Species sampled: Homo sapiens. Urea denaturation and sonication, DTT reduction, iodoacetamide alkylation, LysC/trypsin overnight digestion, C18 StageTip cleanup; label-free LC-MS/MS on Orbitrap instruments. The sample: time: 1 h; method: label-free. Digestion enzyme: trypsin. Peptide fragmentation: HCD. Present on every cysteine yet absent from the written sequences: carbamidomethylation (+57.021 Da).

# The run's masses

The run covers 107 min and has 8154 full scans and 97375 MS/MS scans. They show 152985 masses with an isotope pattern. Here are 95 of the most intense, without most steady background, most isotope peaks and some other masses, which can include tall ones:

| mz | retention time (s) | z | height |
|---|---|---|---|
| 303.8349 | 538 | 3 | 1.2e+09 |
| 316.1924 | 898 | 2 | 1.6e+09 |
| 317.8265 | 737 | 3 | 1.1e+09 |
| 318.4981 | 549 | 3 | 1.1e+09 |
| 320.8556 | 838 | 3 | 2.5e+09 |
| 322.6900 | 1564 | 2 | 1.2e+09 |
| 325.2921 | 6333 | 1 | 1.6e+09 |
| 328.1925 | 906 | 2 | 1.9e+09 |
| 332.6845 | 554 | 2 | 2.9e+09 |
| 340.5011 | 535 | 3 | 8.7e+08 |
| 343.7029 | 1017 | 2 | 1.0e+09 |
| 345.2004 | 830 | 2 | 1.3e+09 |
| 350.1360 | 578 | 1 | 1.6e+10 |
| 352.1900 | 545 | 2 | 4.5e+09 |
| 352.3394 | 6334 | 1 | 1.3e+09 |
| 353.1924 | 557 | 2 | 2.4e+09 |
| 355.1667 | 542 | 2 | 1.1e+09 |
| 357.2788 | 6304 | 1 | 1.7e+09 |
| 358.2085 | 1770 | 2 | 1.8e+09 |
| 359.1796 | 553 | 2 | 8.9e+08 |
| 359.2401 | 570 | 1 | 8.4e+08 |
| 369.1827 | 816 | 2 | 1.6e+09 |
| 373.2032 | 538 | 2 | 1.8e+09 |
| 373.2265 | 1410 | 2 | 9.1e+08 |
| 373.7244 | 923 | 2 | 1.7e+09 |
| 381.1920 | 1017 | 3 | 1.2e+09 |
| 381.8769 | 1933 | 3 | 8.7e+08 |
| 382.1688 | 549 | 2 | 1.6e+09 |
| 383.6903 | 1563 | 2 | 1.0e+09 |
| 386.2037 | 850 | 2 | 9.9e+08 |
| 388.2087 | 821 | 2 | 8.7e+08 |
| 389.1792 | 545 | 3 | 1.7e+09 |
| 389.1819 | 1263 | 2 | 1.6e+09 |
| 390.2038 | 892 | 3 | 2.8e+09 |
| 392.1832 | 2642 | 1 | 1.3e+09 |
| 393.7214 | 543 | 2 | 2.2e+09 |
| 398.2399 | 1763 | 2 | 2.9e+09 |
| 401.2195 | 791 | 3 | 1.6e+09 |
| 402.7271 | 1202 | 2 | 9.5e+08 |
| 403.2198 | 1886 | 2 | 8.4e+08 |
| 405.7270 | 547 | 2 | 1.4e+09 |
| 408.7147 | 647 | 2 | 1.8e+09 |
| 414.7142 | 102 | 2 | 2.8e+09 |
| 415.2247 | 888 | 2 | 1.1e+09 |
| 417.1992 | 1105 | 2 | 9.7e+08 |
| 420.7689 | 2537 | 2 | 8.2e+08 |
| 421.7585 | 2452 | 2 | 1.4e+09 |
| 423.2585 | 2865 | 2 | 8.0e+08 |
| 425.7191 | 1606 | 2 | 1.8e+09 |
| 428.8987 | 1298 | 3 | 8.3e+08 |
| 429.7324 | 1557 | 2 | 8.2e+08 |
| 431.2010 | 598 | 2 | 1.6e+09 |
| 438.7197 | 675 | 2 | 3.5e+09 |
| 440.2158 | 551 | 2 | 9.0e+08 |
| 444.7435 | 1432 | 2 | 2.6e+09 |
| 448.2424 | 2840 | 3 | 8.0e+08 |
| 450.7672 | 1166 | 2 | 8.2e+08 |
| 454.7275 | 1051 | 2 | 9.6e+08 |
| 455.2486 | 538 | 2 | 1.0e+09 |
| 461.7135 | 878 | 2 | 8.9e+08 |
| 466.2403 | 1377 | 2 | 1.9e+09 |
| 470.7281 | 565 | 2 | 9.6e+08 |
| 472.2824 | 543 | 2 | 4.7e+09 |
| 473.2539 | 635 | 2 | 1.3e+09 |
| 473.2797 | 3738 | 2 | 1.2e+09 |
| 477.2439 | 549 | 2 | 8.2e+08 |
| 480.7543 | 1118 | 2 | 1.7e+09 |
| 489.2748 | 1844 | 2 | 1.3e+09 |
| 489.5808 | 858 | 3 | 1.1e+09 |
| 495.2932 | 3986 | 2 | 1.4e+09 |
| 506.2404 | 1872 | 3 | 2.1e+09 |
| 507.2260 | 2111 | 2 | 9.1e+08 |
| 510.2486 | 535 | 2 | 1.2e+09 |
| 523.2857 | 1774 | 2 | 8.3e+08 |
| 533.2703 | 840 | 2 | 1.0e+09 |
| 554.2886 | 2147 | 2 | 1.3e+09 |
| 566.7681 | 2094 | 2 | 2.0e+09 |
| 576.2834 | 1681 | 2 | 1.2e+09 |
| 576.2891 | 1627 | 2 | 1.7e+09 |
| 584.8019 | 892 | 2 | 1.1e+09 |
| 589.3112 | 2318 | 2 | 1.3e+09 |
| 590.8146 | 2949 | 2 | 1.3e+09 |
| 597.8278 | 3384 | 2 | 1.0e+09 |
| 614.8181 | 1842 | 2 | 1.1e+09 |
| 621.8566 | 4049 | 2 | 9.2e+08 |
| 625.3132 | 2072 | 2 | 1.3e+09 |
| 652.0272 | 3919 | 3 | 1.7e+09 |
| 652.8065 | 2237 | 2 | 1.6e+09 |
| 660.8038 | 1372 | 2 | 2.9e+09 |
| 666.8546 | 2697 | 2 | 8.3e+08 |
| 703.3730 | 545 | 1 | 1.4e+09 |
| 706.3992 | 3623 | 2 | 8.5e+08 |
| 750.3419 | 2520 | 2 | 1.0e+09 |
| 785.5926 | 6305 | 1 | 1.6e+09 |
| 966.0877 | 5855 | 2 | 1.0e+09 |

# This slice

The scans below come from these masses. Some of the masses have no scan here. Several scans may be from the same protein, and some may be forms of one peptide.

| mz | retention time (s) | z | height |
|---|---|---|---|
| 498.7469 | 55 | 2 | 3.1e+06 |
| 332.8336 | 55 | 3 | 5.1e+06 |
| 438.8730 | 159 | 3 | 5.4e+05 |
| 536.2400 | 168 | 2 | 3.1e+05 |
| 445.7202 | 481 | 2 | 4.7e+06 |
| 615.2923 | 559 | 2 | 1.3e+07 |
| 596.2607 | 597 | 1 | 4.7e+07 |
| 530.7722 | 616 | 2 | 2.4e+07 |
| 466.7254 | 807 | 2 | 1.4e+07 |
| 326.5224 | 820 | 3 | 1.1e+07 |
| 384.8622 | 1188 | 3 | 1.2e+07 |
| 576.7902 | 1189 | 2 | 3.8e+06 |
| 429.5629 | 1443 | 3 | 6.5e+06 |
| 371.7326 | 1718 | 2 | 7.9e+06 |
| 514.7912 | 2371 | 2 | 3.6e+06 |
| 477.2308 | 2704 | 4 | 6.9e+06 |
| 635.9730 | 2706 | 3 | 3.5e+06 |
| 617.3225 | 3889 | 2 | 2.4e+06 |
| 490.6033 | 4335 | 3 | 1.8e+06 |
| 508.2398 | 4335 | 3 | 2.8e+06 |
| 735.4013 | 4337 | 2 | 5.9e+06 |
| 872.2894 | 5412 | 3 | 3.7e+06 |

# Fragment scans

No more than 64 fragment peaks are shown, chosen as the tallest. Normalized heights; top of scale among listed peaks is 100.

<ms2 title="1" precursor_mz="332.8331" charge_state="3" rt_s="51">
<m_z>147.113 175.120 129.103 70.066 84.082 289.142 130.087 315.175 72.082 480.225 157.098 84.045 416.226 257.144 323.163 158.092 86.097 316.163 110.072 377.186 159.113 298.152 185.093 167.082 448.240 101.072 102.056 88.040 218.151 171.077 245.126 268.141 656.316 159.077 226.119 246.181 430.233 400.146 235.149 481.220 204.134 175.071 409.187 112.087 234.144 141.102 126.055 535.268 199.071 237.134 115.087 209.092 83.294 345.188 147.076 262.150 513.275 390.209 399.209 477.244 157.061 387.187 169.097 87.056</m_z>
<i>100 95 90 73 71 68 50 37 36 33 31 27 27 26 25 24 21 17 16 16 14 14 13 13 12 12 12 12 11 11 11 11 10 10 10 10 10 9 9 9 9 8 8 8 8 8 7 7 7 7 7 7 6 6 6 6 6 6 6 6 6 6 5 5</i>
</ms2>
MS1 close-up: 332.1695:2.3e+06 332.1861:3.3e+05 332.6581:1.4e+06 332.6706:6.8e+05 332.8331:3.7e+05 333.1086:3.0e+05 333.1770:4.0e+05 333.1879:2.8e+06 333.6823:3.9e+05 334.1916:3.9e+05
Ions assigned: 175.120 [y(1)] | 399.209 [y(3)] | 656.316 [y(6)] | 377.186 [y(7)^2+] | 158.092 [y(1)-NH3] | 226.119 [b(2)-H2O] | 88.040 [a(1)] | 70.066 [imm(P)] | 84.045 [imm(E-H2O)] | 84.082 [imm(K-NH3)] | 102.056 [imm(E)] | 110.072 [imm(H)] | 112.087 [imm(R-NH3)]
Call: DKPGAESHR
Certainty: favoured
From: Nck-associated protein 1-like (NCKAP1L, P55160), if the peptide is right

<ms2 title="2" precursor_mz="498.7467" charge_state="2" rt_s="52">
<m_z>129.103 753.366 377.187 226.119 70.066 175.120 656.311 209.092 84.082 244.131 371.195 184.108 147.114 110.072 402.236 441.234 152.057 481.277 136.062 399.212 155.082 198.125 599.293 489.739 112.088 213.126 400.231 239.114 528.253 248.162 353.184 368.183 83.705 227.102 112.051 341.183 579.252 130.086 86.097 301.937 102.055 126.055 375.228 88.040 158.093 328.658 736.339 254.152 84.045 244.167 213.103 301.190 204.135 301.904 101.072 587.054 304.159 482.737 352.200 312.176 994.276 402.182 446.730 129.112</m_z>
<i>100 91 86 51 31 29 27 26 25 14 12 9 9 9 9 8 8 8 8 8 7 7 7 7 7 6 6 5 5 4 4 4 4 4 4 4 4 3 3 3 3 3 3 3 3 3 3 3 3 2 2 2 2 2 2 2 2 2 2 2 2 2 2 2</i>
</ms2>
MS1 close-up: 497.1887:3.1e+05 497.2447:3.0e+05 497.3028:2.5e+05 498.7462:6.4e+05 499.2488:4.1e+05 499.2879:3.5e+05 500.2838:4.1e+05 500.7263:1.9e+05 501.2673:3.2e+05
Ions assigned: 175.120 [y(1)] | 312.176 [y(2)] | 399.212 [y(3)] | 528.253 [y(4)] | 599.293 [y(5)] | 656.311 [y(6)] | 328.658 [y(6)^2+] | 753.366 [y(7)] | 377.187 [y(7)^2+] | 441.234 [y(8)^2+] | 244.131 [b(2)] | 341.183 [b(3)] | 158.093 [y(1)-NH3] | 736.339 [y(7)-NH3] | 368.183 [y(7)-H2O^2+] | 226.119 [b(2)-H2O] | 227.102 [b(2)-NH3] | 88.040 [a(1)] | 489.739 [p-H2O^2+] | 155.082 [int(PG)] | 579.252 [int(PGAESH)] | 70.066 [imm(P)] | 84.045 [imm(E-H2O)] | 84.082 [imm(K-NH3)] | 102.055 [imm(E)] | 110.072 [imm(H)] | 112.088 [imm(R-NH3)] | 129.112 [imm(R)]
Call: DKPGAESHR
Certainty: secure
From: Nck-associated protein 1-like (NCKAP1L, P55160)

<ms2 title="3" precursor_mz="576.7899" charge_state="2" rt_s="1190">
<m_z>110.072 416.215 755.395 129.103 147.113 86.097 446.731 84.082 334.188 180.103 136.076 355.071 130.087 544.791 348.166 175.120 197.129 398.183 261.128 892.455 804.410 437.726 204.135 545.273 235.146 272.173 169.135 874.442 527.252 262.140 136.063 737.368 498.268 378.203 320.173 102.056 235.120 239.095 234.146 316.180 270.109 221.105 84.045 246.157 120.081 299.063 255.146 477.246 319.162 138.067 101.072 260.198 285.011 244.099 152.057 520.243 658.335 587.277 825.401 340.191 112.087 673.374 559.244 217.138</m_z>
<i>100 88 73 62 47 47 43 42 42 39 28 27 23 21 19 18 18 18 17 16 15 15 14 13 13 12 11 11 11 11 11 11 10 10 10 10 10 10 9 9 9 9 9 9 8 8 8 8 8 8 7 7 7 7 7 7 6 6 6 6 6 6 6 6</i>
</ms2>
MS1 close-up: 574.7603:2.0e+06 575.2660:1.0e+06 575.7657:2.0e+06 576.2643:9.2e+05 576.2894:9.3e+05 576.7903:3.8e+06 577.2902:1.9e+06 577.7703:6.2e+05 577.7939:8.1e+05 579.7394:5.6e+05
Ions assigned: 147.113 [y(1)] | 262.140 [y(2)] | 319.162 [y(3)] | 416.215 [y(4)] | 755.395 [y(7)] | 378.203 [y(7)^2+] | 892.455 [y(8)] | 446.731 [y(8)^2+] | 261.128 [b(2)] | 398.183 [b(3)] | 737.368 [b(6)] | 129.103 [y(1)-H2O] | 130.087 [y(1)-NH3] | 527.252 [y(5)-H2O] | 874.442 [y(8)-H2O] | 437.726 [y(8)-H2O^2+] | 197.129 [b(2)-CH4SO] | 334.188 [b(3)-CH4SO] | 544.791 [p-CH4SO^2+] | 235.120 [int(HP)] | 270.109 [int(PGD)] | 477.246 [int(HPIE)] | 84.045 [imm(E-H2O)] | 84.082 [imm(K-NH3)] | 86.097 [imm(L/I)] | 102.056 [imm(E)] | 110.072 [imm(H)]
Call: LM[+15.9949]HPIEPGDK
Certainty: secure
From: Differentially expressed in FDCP 6 homolog (DEF6, Q9H4E7)

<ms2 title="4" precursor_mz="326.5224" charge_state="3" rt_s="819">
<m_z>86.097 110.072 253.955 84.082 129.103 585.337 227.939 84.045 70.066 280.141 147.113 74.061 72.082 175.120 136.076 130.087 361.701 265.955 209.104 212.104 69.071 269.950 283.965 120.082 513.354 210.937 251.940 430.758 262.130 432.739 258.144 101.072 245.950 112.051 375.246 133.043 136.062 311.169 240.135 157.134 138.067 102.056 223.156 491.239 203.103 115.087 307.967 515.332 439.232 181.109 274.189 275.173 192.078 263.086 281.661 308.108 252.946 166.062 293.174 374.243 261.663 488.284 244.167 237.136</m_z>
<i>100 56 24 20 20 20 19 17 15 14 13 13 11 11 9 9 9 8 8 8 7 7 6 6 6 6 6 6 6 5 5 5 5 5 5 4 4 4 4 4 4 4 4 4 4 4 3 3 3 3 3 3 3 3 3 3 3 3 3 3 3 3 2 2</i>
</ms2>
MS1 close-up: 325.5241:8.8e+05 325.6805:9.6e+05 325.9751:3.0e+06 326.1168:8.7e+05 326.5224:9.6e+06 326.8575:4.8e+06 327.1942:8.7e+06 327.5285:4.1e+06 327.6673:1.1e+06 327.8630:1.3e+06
Ions assigned: 147.113 [y(1)] | 74.061 [y(1)^2+] | 275.173 [y(2)] | 374.243 [y(3)] | 488.284 [y(4)] | 585.337 [y(5)] | 293.174 [y(5)^2+] | 361.701 [y(6)^2+] | 432.739 [y(8)^2+] | 129.103 [y(1)-H2O] | 130.087 [y(1)-NH3] | 258.144 [y(2)-NH3] | 157.134 [a(2)] | 181.109 [int(AH-CO)] | 209.104 [int(AH)] | 212.104 [int(PN)] | 280.141 [int(AAH)] | 439.232 [int(PNVQ)] | 70.066 [imm(P)] | 72.082 [imm(V)] | 84.045 [imm(Q-NH3)] | 84.082 [imm(K-NH3)] | 86.097 [imm(L/I)] | 101.072 [imm(Q)] | 110.072 [imm(H)]
Call: IAAHPNVQK
Certainty: secure
From: Utrophin (UTRN, P46939)

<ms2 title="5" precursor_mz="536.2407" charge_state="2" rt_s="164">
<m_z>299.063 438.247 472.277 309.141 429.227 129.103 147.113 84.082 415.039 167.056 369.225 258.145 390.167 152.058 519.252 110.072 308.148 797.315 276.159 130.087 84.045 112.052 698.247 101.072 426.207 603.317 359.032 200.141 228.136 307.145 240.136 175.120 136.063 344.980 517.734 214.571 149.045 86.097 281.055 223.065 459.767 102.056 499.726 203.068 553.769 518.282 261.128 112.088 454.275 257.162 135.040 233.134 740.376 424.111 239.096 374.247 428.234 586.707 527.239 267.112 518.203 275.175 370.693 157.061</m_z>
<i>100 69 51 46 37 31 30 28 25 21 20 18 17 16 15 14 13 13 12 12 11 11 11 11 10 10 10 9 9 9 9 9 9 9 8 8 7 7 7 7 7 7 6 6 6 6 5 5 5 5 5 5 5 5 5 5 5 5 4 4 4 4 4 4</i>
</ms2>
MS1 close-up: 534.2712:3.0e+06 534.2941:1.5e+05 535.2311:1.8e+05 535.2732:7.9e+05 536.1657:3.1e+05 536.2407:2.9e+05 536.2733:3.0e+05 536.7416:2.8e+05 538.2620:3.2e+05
Ions assigned: 147.113 [y(1)] | 275.175 [y(2)] | 374.247 [y(3)] | 603.317 [y(5)] | 740.376 [y(6)] | 370.693 [y(6)^2+] | 203.068 [b(2)] | 698.247 [b(6)] | 797.315 [b(7)] | 129.103 [y(1)-H2O] | 130.087 [y(1)-NH3] | 257.162 [y(2)-H2O] | 258.145 [y(2)-NH3] | 426.207 [y(7)-H2O^2+] | 527.239 [p-H2O^2+] | 84.045 [imm(E-H2O)] | 84.082 [imm(K-NH3)] | 101.072 [imm(Q)] | 102.056 [imm(E)] | 110.072 [imm(H)]
Call: SDEHNDVQK
Certainty: secure
From: Utrophin (UTRN, P46939)

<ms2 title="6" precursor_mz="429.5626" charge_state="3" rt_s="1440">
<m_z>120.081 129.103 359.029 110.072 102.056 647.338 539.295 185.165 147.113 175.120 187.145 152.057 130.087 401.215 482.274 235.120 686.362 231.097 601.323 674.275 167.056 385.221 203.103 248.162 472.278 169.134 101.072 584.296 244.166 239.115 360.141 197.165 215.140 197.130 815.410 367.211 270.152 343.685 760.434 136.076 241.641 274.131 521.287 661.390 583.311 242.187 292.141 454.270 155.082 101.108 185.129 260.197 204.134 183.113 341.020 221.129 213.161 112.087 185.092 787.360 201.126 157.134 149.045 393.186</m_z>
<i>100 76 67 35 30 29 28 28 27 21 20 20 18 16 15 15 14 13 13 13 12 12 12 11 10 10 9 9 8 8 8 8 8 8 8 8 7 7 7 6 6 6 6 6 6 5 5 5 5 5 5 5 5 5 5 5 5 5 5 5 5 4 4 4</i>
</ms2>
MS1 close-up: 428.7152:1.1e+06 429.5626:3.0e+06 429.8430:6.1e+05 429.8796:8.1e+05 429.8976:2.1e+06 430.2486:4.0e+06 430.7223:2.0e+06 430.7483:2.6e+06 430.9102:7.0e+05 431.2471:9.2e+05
Ions assigned: 147.113 [y(1)] | 248.162 [y(2)] | 385.221 [y(3)] | 482.274 [y(4)] | 241.641 [y(4)^2+] | 539.295 [y(5)] | 270.152 [y(5)^2+] | 686.362 [y(6)] | 343.685 [y(6)^2+] | 815.410 [y(7)] | 242.187 [b(2)] | 472.278 [b(4)] | 601.323 [b(5)] | 129.103 [y(1)-H2O] | 130.087 [y(1)-NH3] | 367.211 [y(3)-H2O] | 521.287 [y(5)-H2O] | 454.270 [b(4)-H2O] | 583.311 [b(5)-H2O] | 584.296 [b(5)-NH3] | 101.108 [a(1)] | 292.141 [int(GPH)] | 360.141 [int(TEE)] | 102.056 [imm(E)] | 110.072 [imm(H)] | 120.081 [imm(F)]
Call: KLTEEFGPHTK
Certainty: secure
From: Nck-associated protein 1-like (NCKAP1L, P55160)

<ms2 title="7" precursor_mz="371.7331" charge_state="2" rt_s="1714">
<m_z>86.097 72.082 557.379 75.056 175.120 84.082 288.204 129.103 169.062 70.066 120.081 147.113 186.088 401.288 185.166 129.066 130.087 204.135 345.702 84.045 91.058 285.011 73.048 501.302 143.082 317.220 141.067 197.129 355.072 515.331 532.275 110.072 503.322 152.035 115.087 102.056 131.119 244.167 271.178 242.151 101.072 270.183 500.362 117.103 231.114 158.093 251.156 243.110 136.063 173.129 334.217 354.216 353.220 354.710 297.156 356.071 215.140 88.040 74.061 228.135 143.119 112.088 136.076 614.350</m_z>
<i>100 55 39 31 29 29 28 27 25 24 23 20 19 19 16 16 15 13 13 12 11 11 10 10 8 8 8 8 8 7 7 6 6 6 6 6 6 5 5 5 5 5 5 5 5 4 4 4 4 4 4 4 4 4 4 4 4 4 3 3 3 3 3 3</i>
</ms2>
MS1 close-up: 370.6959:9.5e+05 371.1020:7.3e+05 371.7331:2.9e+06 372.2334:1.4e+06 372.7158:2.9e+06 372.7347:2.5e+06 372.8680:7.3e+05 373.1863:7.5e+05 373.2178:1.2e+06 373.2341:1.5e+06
Ions assigned: 175.120 [y(1)] | 288.204 [y(2)] | 401.288 [y(3)] | 500.362 [y(4)] | 557.379 [y(5)] | 186.088 [b(2)] | 243.110 [b(3)] | 271.178 [y(2)-NH3] | 169.062 [b(2)-NH3] | 158.093 [a(2)] | 270.183 [int(GVL)] | 72.082 [imm(V)] | 84.045 [imm(Q-NH3)] | 86.097 [imm(L/I)] | 101.072 [imm(Q)] | 112.088 [imm(R-NH3)]
Call: GQGVLIR
Certainty: probable
From: Nck-associated protein 1-like (NCKAP1L, P55160)

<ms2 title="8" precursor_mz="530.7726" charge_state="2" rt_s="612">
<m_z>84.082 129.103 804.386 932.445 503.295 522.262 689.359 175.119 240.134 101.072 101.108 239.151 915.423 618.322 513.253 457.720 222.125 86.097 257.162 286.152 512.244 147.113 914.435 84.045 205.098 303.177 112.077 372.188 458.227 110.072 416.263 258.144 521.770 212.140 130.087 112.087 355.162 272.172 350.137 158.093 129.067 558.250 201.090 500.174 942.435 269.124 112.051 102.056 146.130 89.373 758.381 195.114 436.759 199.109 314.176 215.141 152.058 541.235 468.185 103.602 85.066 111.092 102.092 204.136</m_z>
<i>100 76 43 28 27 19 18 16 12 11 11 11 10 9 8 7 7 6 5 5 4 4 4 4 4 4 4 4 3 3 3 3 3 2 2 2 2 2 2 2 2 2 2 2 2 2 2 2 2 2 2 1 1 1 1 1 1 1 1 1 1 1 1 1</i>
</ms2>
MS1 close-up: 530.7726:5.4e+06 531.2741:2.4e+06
Ions assigned: 175.119 [y(1)] | 303.177 [y(2)] | 416.263 [y(3)] | 503.295 [y(4)] | 618.322 [y(5)] | 689.359 [y(6)] | 804.386 [y(7)] | 932.445 [y(8)] | 257.162 [b(2)] | 372.188 [b(3)] | 558.250 [b(5)] | 158.093 [y(1)-NH3] | 286.152 [y(2)-NH3] | 914.435 [y(8)-H2O] | 915.423 [y(8)-NH3] | 457.720 [y(8)-H2O^2+] | 239.151 [b(2)-H2O] | 240.134 [b(2)-NH3] | 355.162 [b(3)-NH3] | 101.108 [a(1)] | 521.770 [p-H2O^2+] | 522.262 [p-NH3^2+] | 84.045 [imm(Q-NH3)] | 84.082 [imm(K-NH3)] | 86.097 [imm(L/I)] | 101.072 [imm(Q)] | 112.087 [imm(R-NH3)]
Call: KQDADSLQR
Certainty: secure
From: Farnesyl pyrophosphate synthase (FDPS, P14324)

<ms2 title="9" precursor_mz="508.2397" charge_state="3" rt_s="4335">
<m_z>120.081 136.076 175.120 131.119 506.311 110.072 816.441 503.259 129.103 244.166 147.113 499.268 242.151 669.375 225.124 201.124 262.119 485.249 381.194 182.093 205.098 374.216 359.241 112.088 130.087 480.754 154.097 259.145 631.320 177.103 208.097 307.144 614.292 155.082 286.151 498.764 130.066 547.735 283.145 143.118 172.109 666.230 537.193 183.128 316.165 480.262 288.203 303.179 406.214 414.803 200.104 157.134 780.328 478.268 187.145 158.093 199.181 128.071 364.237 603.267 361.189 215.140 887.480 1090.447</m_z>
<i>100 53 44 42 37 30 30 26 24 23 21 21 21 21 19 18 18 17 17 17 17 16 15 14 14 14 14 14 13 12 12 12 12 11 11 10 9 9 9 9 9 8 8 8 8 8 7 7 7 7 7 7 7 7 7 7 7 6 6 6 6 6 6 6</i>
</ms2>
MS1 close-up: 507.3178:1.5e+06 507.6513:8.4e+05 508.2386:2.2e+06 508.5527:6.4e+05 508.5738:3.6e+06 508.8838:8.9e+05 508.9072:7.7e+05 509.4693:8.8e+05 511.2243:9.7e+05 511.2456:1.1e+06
Ions assigned: 175.120 [y(1)] | 303.179 [y(2)] | 374.216 [y(3)] | 503.259 [y(4)] | 631.320 [y(5)] | 316.165 [y(5)^2+] | 242.151 [b(2)] | 537.193 [b(4)] | 666.230 [b(5)] | 158.093 [y(1)-NH3] | 286.151 [y(2)-NH3] | 485.249 [y(4)-H2O] | 614.292 [y(5)-NH3] | 225.124 [b(2)-NH3] | 112.088 [imm(R-NH3)]
Call: LQELELLQEAQR with an iron(III) ion in place of three protons (+52.911 Da); the site is not settled
Certainty: probable
From: Differentially expressed in FDCP 6 homolog (DEF6, Q9H4E7)

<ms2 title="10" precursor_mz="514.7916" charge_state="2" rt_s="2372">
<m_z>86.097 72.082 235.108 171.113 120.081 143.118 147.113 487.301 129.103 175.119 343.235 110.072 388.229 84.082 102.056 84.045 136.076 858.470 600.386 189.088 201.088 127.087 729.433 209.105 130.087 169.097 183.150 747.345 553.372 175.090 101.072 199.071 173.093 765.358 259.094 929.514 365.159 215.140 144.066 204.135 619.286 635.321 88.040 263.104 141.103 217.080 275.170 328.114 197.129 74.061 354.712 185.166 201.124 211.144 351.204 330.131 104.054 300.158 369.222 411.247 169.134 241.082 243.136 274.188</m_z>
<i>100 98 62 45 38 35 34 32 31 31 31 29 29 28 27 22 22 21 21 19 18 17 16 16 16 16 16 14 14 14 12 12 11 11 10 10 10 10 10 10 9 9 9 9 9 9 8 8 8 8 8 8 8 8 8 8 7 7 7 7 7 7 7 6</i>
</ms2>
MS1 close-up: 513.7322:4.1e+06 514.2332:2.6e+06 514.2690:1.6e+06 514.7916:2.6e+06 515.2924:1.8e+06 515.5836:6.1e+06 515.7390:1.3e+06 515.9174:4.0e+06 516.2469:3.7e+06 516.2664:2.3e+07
Ions assigned: 175.119 [y(1)] | 388.229 [y(4)] | 487.301 [y(5)] | 600.386 [y(6)] | 729.433 [y(7)] | 858.470 [y(8)] | 929.514 [y(9)] | 171.113 [b(2)] | 300.158 [b(3)] | 143.118 [a(2)] | 330.131 [int(AEE)] | 72.082 [imm(V)] | 84.045 [imm(E-H2O)] | 86.097 [imm(L/I)] | 102.056 [imm(E)]
Call: VAEELVAAAR
Certainty: secure
From: Protein phosphatase 1F (PPM1F, P49593)

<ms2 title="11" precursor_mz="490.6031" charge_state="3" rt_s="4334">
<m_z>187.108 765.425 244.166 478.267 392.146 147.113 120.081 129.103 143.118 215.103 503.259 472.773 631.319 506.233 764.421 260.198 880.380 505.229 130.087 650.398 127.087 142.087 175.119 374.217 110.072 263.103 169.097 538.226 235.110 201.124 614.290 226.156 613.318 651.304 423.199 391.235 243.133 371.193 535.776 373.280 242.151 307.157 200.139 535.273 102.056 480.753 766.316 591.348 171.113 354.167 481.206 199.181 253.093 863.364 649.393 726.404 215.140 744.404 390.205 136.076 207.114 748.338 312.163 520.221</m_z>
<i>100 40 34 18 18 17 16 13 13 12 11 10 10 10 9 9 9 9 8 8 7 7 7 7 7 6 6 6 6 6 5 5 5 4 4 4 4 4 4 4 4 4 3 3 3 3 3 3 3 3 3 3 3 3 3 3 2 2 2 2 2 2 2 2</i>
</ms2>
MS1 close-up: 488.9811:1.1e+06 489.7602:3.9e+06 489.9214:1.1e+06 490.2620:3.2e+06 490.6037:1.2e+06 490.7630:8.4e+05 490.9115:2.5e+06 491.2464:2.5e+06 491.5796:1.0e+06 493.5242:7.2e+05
Against scan 9, this peptide measures about 52.91 Da lighter. Recurring here: scan 9's b(2), y(1), y(3), y(4) and y(5). Shifted by that mass: that scan's b(5) to 613.318.
Ions assigned: 175.119 [y(1)] | 374.217 [y(3)] | 503.259 [y(4)] | 631.319 [y(5)] | 744.404 [y(6)] | 242.151 [b(2)] | 371.193 [b(3)] | 613.318 [b(5)] | 726.404 [b(6)] | 614.290 [y(5)-NH3] | 307.157 [y(5)-H2O^2+] | 354.167 [b(3)-NH3] | 102.056 [imm(E)]
Call: LQELELLQEAQR
Certainty: probable
From: Differentially expressed in FDCP 6 homolog (DEF6, Q9H4E7)

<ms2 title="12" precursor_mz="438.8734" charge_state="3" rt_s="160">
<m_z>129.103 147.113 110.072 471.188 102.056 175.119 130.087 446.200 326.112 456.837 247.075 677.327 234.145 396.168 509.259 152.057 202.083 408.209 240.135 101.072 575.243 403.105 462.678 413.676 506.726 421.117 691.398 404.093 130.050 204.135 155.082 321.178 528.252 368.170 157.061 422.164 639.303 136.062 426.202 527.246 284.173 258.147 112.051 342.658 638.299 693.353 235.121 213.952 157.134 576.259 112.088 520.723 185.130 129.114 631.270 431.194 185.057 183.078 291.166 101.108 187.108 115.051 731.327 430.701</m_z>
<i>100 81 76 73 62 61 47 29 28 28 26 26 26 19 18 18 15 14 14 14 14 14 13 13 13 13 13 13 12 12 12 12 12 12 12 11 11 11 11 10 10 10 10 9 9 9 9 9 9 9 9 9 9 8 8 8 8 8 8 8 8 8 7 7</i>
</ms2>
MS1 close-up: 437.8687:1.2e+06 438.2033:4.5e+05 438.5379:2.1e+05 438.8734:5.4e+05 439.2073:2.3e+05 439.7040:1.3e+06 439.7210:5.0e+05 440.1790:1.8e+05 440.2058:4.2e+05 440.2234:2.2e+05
Ions assigned: 147.113 [y(1)] | 446.200 [b(4)] | 575.243 [b(5)] | 413.676 [b(7)^2+] | 471.188 [b(8)^2+] | 520.723 [b(9)^2+] | 129.103 [y(1)-H2O] | 130.087 [y(1)-NH3] | 258.147 [y(2)-NH3] | 426.202 [y(7)-H2O^2+] | 462.678 [b(8)-NH3^2+] | 101.072 [imm(Q)] | 101.108 [imm(K)] | 102.056 [imm(E)] | 110.072 [imm(H)] | 112.088 [imm(R-NH3)] | 129.114 [imm(R)]
Call: SRSDEHNDVQK
Certainty: secure
From: Utrophin (UTRN, P46939)
Probably mixed in: KGEETEETSSSK (3+), giving 234.145 [y(2)] | 321.178 [y(3)] | 408.209 [y(4)] | 509.259 [y(5)] | 638.299 [y(6)]

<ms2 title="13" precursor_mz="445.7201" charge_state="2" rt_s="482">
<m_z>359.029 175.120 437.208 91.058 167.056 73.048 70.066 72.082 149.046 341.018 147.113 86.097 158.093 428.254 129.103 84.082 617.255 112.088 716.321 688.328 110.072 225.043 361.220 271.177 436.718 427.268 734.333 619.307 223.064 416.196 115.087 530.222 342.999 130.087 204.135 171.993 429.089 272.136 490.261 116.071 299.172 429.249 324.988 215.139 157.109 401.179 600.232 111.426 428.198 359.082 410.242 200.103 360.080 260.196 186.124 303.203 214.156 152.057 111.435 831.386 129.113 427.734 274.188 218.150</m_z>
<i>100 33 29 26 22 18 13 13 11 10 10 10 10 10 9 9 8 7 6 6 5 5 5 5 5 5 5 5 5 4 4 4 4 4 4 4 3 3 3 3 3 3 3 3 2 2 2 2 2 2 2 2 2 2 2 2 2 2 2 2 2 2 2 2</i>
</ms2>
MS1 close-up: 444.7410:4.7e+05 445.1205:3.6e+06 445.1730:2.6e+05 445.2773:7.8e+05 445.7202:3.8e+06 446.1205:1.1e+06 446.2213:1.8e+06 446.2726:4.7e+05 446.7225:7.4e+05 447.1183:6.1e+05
Ions assigned: 175.120 [y(1)] | 274.188 [y(2)] | 361.220 [y(3)] | 490.261 [y(4)] | 619.307 [y(5)] | 734.333 [y(6)] | 272.136 [b(2)] | 401.179 [b(3)] | 530.222 [b(4)] | 617.255 [b(5)] | 716.321 [b(6)] | 157.109 [y(1)-H2O] | 158.093 [y(1)-NH3] | 600.232 [b(5)-NH3] | 129.113 [a(1)] | 688.328 [a(6)] | 436.718 [p-H2O^2+] | 437.208 [p-NH3^2+] | 72.082 [imm(V)] | 112.088 [imm(R-NH3)]
Call: RDEESVR
Certainty: secure
From: Differentially expressed in FDCP 6 homolog (DEF6, Q9H4E7)

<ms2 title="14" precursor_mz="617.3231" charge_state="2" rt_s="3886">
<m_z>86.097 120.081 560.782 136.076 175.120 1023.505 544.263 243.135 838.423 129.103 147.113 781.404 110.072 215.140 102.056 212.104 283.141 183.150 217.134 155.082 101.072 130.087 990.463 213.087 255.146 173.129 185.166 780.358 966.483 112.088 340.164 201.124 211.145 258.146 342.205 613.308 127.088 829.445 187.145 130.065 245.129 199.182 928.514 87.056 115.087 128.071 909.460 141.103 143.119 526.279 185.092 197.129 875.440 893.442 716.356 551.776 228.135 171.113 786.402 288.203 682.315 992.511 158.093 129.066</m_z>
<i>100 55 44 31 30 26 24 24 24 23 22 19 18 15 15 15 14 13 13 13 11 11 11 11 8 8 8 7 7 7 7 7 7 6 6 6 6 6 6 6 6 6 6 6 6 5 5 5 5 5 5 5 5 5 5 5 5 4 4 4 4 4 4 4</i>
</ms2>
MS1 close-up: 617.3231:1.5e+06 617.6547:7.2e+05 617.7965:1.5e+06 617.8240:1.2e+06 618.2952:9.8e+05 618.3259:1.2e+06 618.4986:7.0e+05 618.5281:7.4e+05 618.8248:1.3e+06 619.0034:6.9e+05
Ions assigned: 175.120 [y(1)] | 526.279 [y(4)] | 613.308 [y(5)] | 781.404 [y(7)] | 838.423 [y(8)] | 909.460 [y(9)] | 966.483 [y(10)] | 1023.505 [y(11)] | 560.782 [y(12)^2+] | 211.145 [b(2)] | 158.093 [y(1)-NH3] | 551.776 [y(12)-H2O^2+] | 183.150 [a(2)] | 101.072 [int(GA-CO)] | 127.088 [int(PG-CO)] | 129.066 [int(GA)] | 155.082 [int(PG)] | 212.104 [int(PGG)] | 283.141 [int(PGGA)] | 340.164 [int(PGGAG)] | 86.097 [imm(L/I)] | 112.088 [imm(R-NH3)] | 120.081 [imm(F)]
Call: LPGGAGPASGFFR
Certainty: secure
From: Rho GTPase-activating protein 19 (ARHGAP19, Q14CB8)
Probably mixed in: IEVIEIM[+15.9949]TDR (2+), giving 243.135 [b(2)] | 342.205 [b(3)] | 780.358 [y(6)] | 893.442 [y(7)] | 992.511 [y(8)]

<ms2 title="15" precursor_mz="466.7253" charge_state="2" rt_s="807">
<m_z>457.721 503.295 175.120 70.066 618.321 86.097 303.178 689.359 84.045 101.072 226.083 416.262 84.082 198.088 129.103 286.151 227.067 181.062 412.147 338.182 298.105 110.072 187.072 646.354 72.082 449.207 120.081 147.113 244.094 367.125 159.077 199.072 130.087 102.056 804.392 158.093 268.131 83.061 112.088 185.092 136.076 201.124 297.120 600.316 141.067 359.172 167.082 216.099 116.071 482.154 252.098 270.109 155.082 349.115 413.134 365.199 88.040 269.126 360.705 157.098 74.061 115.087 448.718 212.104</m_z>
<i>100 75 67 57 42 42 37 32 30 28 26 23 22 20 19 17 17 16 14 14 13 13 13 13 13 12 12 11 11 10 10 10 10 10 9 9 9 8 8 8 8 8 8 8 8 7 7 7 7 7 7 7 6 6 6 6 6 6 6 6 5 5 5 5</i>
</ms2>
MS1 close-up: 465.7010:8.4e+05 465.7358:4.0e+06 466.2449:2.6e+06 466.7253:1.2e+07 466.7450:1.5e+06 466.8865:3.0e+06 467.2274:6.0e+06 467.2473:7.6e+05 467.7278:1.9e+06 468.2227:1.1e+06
Compared with scan 8, this peptide measures about 128.09 Da lighter. Recurring here: scan 8's y(1), y(2), y(3), y(4), y(5), y(6) and y(7). Moved by the same mass: that scan's b(3) to 244.094 (b(2) here).
Ions assigned: 175.120 [y(1)] | 303.178 [y(2)] | 416.262 [y(3)] | 503.295 [y(4)] | 618.321 [y(5)] | 689.359 [y(6)] | 804.392 [y(7)] | 244.094 [b(2)] | 158.093 [y(1)-NH3] | 286.151 [y(2)-NH3] | 600.316 [y(5)-H2O] | 226.083 [b(2)-H2O] | 227.067 [b(2)-NH3] | 297.120 [b(3)-H2O] | 298.105 [b(3)-NH3] | 412.147 [b(4)-H2O] | 413.134 [b(4)-NH3] | 101.072 [a(1)] | 216.099 [a(2)] | 457.721 [p-H2O^2+] | 159.077 [int(DA-CO)] | 187.072 [int(DA)] | 201.124 [int(SL)] | 84.045 [imm(Q-NH3)] | 86.097 [imm(L/I)] | 88.040 [imm(D)] | 112.088 [imm(R-NH3)]
Call: QDADSLQR
Certainty: secure
From: Farnesyl pyrophosphate synthase (FDPS, P14324)

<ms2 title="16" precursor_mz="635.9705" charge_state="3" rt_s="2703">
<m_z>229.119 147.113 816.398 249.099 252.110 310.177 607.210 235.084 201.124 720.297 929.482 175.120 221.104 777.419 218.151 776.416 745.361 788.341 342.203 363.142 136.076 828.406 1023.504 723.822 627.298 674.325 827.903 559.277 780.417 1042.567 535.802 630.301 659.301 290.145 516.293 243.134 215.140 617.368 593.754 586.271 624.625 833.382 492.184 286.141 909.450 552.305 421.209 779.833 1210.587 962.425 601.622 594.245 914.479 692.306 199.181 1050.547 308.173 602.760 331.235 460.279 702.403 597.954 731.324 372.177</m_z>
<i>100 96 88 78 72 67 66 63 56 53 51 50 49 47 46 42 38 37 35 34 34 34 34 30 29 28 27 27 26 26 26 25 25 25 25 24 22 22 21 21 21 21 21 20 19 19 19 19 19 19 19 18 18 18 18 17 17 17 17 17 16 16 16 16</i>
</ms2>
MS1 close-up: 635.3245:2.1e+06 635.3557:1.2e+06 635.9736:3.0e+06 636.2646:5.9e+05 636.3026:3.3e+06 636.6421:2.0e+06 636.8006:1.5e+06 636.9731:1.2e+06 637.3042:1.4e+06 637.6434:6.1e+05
Ions assigned: 147.113 [y(1)] | 218.151 [y(2)] | 331.235 [y(3)] | 460.279 [y(4)] | 702.403 [y(6)] | 1050.547 [y(9)] | 1210.587 [y(10)] | 674.325 [y(11)^2+] | 827.903 [y(14)^2+] | 252.110 [b(2)] | 559.277 [b(5)] | 602.760 [b(10)^2+] | 659.301 [b(11)^2+] | 723.822 [b(12)^2+] | 788.341 [b(13)^2+] | 201.124 [y(2)-NH3] | 235.084 [b(2)-NH3] | 593.754 [b(10)-H2O^2+] | 594.245 [b(10)-NH3^2+] | 779.833 [b(13)-NH3^2+] | 630.301 [p-NH3^3+] | 308.173 [int(HGL)] | 372.177 [int(LEE)] | 828.406 [y(14)^2+ iso1]
Call: NHGLHHCNSFLEELAK
Certainty: secure
From: Nck-associated protein 1-like (NCKAP1L, P55160)

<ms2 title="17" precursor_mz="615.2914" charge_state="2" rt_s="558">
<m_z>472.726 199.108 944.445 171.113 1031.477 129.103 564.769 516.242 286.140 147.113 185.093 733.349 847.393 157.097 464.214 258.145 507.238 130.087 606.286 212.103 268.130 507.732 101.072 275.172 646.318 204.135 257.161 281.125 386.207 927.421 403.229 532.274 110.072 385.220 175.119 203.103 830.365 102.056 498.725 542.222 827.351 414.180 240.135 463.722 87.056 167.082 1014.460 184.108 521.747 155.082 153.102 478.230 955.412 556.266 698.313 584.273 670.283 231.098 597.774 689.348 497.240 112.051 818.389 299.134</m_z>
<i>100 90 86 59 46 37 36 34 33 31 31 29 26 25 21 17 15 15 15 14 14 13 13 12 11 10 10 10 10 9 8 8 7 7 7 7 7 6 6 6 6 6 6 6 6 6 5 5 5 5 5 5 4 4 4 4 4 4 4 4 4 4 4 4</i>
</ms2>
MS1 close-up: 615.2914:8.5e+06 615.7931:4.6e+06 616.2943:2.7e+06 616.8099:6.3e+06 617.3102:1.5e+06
Ions assigned: 147.113 [y(1)] | 275.172 [y(2)] | 403.229 [y(3)] | 532.274 [y(4)] | 646.318 [y(5)] | 733.349 [y(6)] | 847.393 [y(7)] | 944.445 [y(8)] | 472.726 [y(8)^2+] | 1031.477 [y(9)] | 516.242 [y(9)^2+] | 564.769 [y(10)^2+] | 199.108 [b(2)] | 286.140 [b(3)] | 497.240 [b(5)] | 584.273 [b(6)] | 698.313 [b(7)] | 827.351 [b(8)] | 955.412 [b(9)] | 129.103 [y(1)-H2O] | 130.087 [y(1)-NH3] | 257.161 [y(2)-H2O] | 385.220 [y(3)-H2O] | 386.207 [y(3)-NH3] | 830.365 [y(7)-NH3] | 927.421 [y(8)-NH3] | 463.722 [y(8)-H2O^2+] | 464.214 [y(8)-NH3^2+] | 1014.460 [y(9)-NH3] | 507.238 [y(9)-H2O^2+] | 507.732 [y(9)-NH3^2+] | 268.130 [b(3)-H2O] | 171.113 [a(2)] | 258.145 [a(3)] | 606.286 [p-H2O^2+] | 157.097 [int(PS-CO)] | 167.082 [int(PS-H2O)] | 184.108 [int(PN-CO)] | 185.093 [int(PS)] | 212.103 [int(PN)] | 281.125 [int(SPN-H2O)] | 299.134 [int(SPN)] | 542.222 [int(PNSNE)] | 670.283 [int(PNSNEQ)] | 87.056 [imm(N)] | 101.072 [imm(Q)] | 102.056 [imm(E)]
Call: TPSPNSNEQQK
Certainty: secure
From: Differentially expressed in FDCP 6 homolog (DEF6, Q9H4E7)

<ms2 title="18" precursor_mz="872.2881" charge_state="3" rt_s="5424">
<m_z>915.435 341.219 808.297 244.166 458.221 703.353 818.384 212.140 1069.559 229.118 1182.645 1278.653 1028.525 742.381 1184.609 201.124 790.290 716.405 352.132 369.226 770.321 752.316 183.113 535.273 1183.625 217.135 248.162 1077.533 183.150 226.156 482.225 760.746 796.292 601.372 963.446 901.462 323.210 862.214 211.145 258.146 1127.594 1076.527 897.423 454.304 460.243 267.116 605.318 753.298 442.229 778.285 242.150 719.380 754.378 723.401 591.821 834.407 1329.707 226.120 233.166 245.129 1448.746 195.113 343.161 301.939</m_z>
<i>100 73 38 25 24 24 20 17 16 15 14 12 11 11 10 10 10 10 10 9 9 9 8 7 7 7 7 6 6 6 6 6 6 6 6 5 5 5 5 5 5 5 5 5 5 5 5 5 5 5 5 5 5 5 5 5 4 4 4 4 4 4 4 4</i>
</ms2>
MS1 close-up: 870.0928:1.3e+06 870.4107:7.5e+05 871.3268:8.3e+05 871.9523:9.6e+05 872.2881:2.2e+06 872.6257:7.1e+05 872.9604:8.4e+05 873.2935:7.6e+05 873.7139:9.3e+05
Ions assigned: no assignments
Call: unidentified

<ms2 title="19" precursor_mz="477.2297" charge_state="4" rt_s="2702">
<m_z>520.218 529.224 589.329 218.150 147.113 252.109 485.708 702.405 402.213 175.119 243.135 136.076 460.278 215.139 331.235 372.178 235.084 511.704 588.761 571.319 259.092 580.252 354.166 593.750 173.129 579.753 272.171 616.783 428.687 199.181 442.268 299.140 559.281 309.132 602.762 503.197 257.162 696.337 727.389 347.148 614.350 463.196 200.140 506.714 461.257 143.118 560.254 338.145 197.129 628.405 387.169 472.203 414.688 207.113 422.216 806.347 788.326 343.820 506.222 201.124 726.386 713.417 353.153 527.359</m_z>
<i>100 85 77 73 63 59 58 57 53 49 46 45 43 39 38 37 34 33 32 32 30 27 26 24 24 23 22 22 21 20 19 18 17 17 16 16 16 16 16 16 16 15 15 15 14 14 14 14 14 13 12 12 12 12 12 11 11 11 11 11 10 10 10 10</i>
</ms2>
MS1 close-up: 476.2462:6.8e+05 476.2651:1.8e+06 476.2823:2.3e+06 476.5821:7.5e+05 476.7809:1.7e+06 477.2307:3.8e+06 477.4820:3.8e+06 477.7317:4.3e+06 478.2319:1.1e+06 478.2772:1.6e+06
Same neutral mass as scan 16, in a different charge state and at about the same time. The peaks in common include that scan's b(2), b(10)^2+, y(1), y(2), y(3), y(4) and y(6).
Ions assigned: 147.113 [y(1)] | 218.150 [y(2)] | 331.235 [y(3)] | 460.278 [y(4)] | 702.405 [y(6)] | 252.109 [b(2)] | 309.132 [b(3)] | 422.216 [b(4)] | 696.337 [b(6)] | 428.687 [b(7)^2+] | 485.708 [b(8)^2+] | 529.224 [b(9)^2+] | 353.153 [b(9)^3+] | 602.762 [b(10)^2+] | 200.140 [y(2)-H2O] | 201.124 [y(2)-NH3] | 442.268 [y(4)-H2O] | 235.084 [b(2)-NH3] | 520.218 [b(9)-H2O^2+] | 593.750 [b(10)-H2O^2+] | 215.139 [int(LE-CO)] | 243.135 [int(LE)] | 259.092 [int(EE)] | 354.166 [int(LEE-H2O)] | 372.178 [int(LEE)]
Call: NHGLHHCNSFLEELAK
Certainty: secure
From: Nck-associated protein 1-like (NCKAP1L, P55160)

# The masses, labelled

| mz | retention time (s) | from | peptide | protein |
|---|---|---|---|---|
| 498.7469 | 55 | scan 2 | DKPGAESHR | NCKAP1L |
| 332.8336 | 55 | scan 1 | DKPGAESHR (uncertain) | NCKAP1L, if the peptide is right |
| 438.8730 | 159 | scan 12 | SRSDEHNDVQK | UTRN |
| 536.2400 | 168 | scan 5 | SDEHNDVQK | UTRN |
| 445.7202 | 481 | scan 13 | RDEESVR | DEF6 |
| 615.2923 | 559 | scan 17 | TPSPNSNEQQK | DEF6 |
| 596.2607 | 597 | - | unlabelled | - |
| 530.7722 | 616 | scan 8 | KQDADSLQR | FDPS |
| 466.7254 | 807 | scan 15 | QDADSLQR | FDPS |
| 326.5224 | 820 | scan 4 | IAAHPNVQK | UTRN |
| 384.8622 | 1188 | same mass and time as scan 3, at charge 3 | LM[+15.9949]HPIEPGDK | DEF6 |
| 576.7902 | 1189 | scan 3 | LM[+15.9949]HPIEPGDK | DEF6 |
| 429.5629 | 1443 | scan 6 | KLTEEFGPHTK | NCKAP1L |
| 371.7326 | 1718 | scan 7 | GQGVLIR | NCKAP1L |
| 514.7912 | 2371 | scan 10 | VAEELVAAAR | PPM1F |
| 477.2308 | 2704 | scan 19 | NHGLHHCNSFLEELAK | NCKAP1L |
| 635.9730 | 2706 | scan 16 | NHGLHHCNSFLEELAK | NCKAP1L |
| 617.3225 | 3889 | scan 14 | LPGGAGPASGFFR | ARHGAP19 |
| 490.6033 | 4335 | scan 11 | LQELELLQEAQR | DEF6 |
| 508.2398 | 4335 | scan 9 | LQELELLQEAQR plus an iron(III) ion in place of three protons (+52.911 Da), site not determined | DEF6 |
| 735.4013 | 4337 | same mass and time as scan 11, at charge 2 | LQELELLQEAQR | DEF6 |
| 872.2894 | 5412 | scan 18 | unlabelled | - |

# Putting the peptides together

- Scans 2, 6, 7, 16 and 19: 4 peptides of Nck-associated protein 1-like (NCKAP1L, P55160). These scans cover residues 22-28, 189-199, 592-607 and 659-667 of its 1127 residues. Scan 1 may belong here too.
- Scans 3, 9, 11, 13 and 17: 4 peptides of Differentially expressed in FDCP 6 homolog (DEF6, Q9H4E7). These scans cover residues 361-372, 450-456, 550-559 and 595-605 of its 631 residues.
- Scans 4, 5 and 12: 3 peptides of Utrophin (UTRN, P46939). These scans cover residues 24-34 and 2197-2205 of its 3433 residues.
- Scans 8 and 15: 2 peptides of Farnesyl pyrophosphate synthase (FDPS, P14324). These scans cover residues 142-150 of its 419 residues.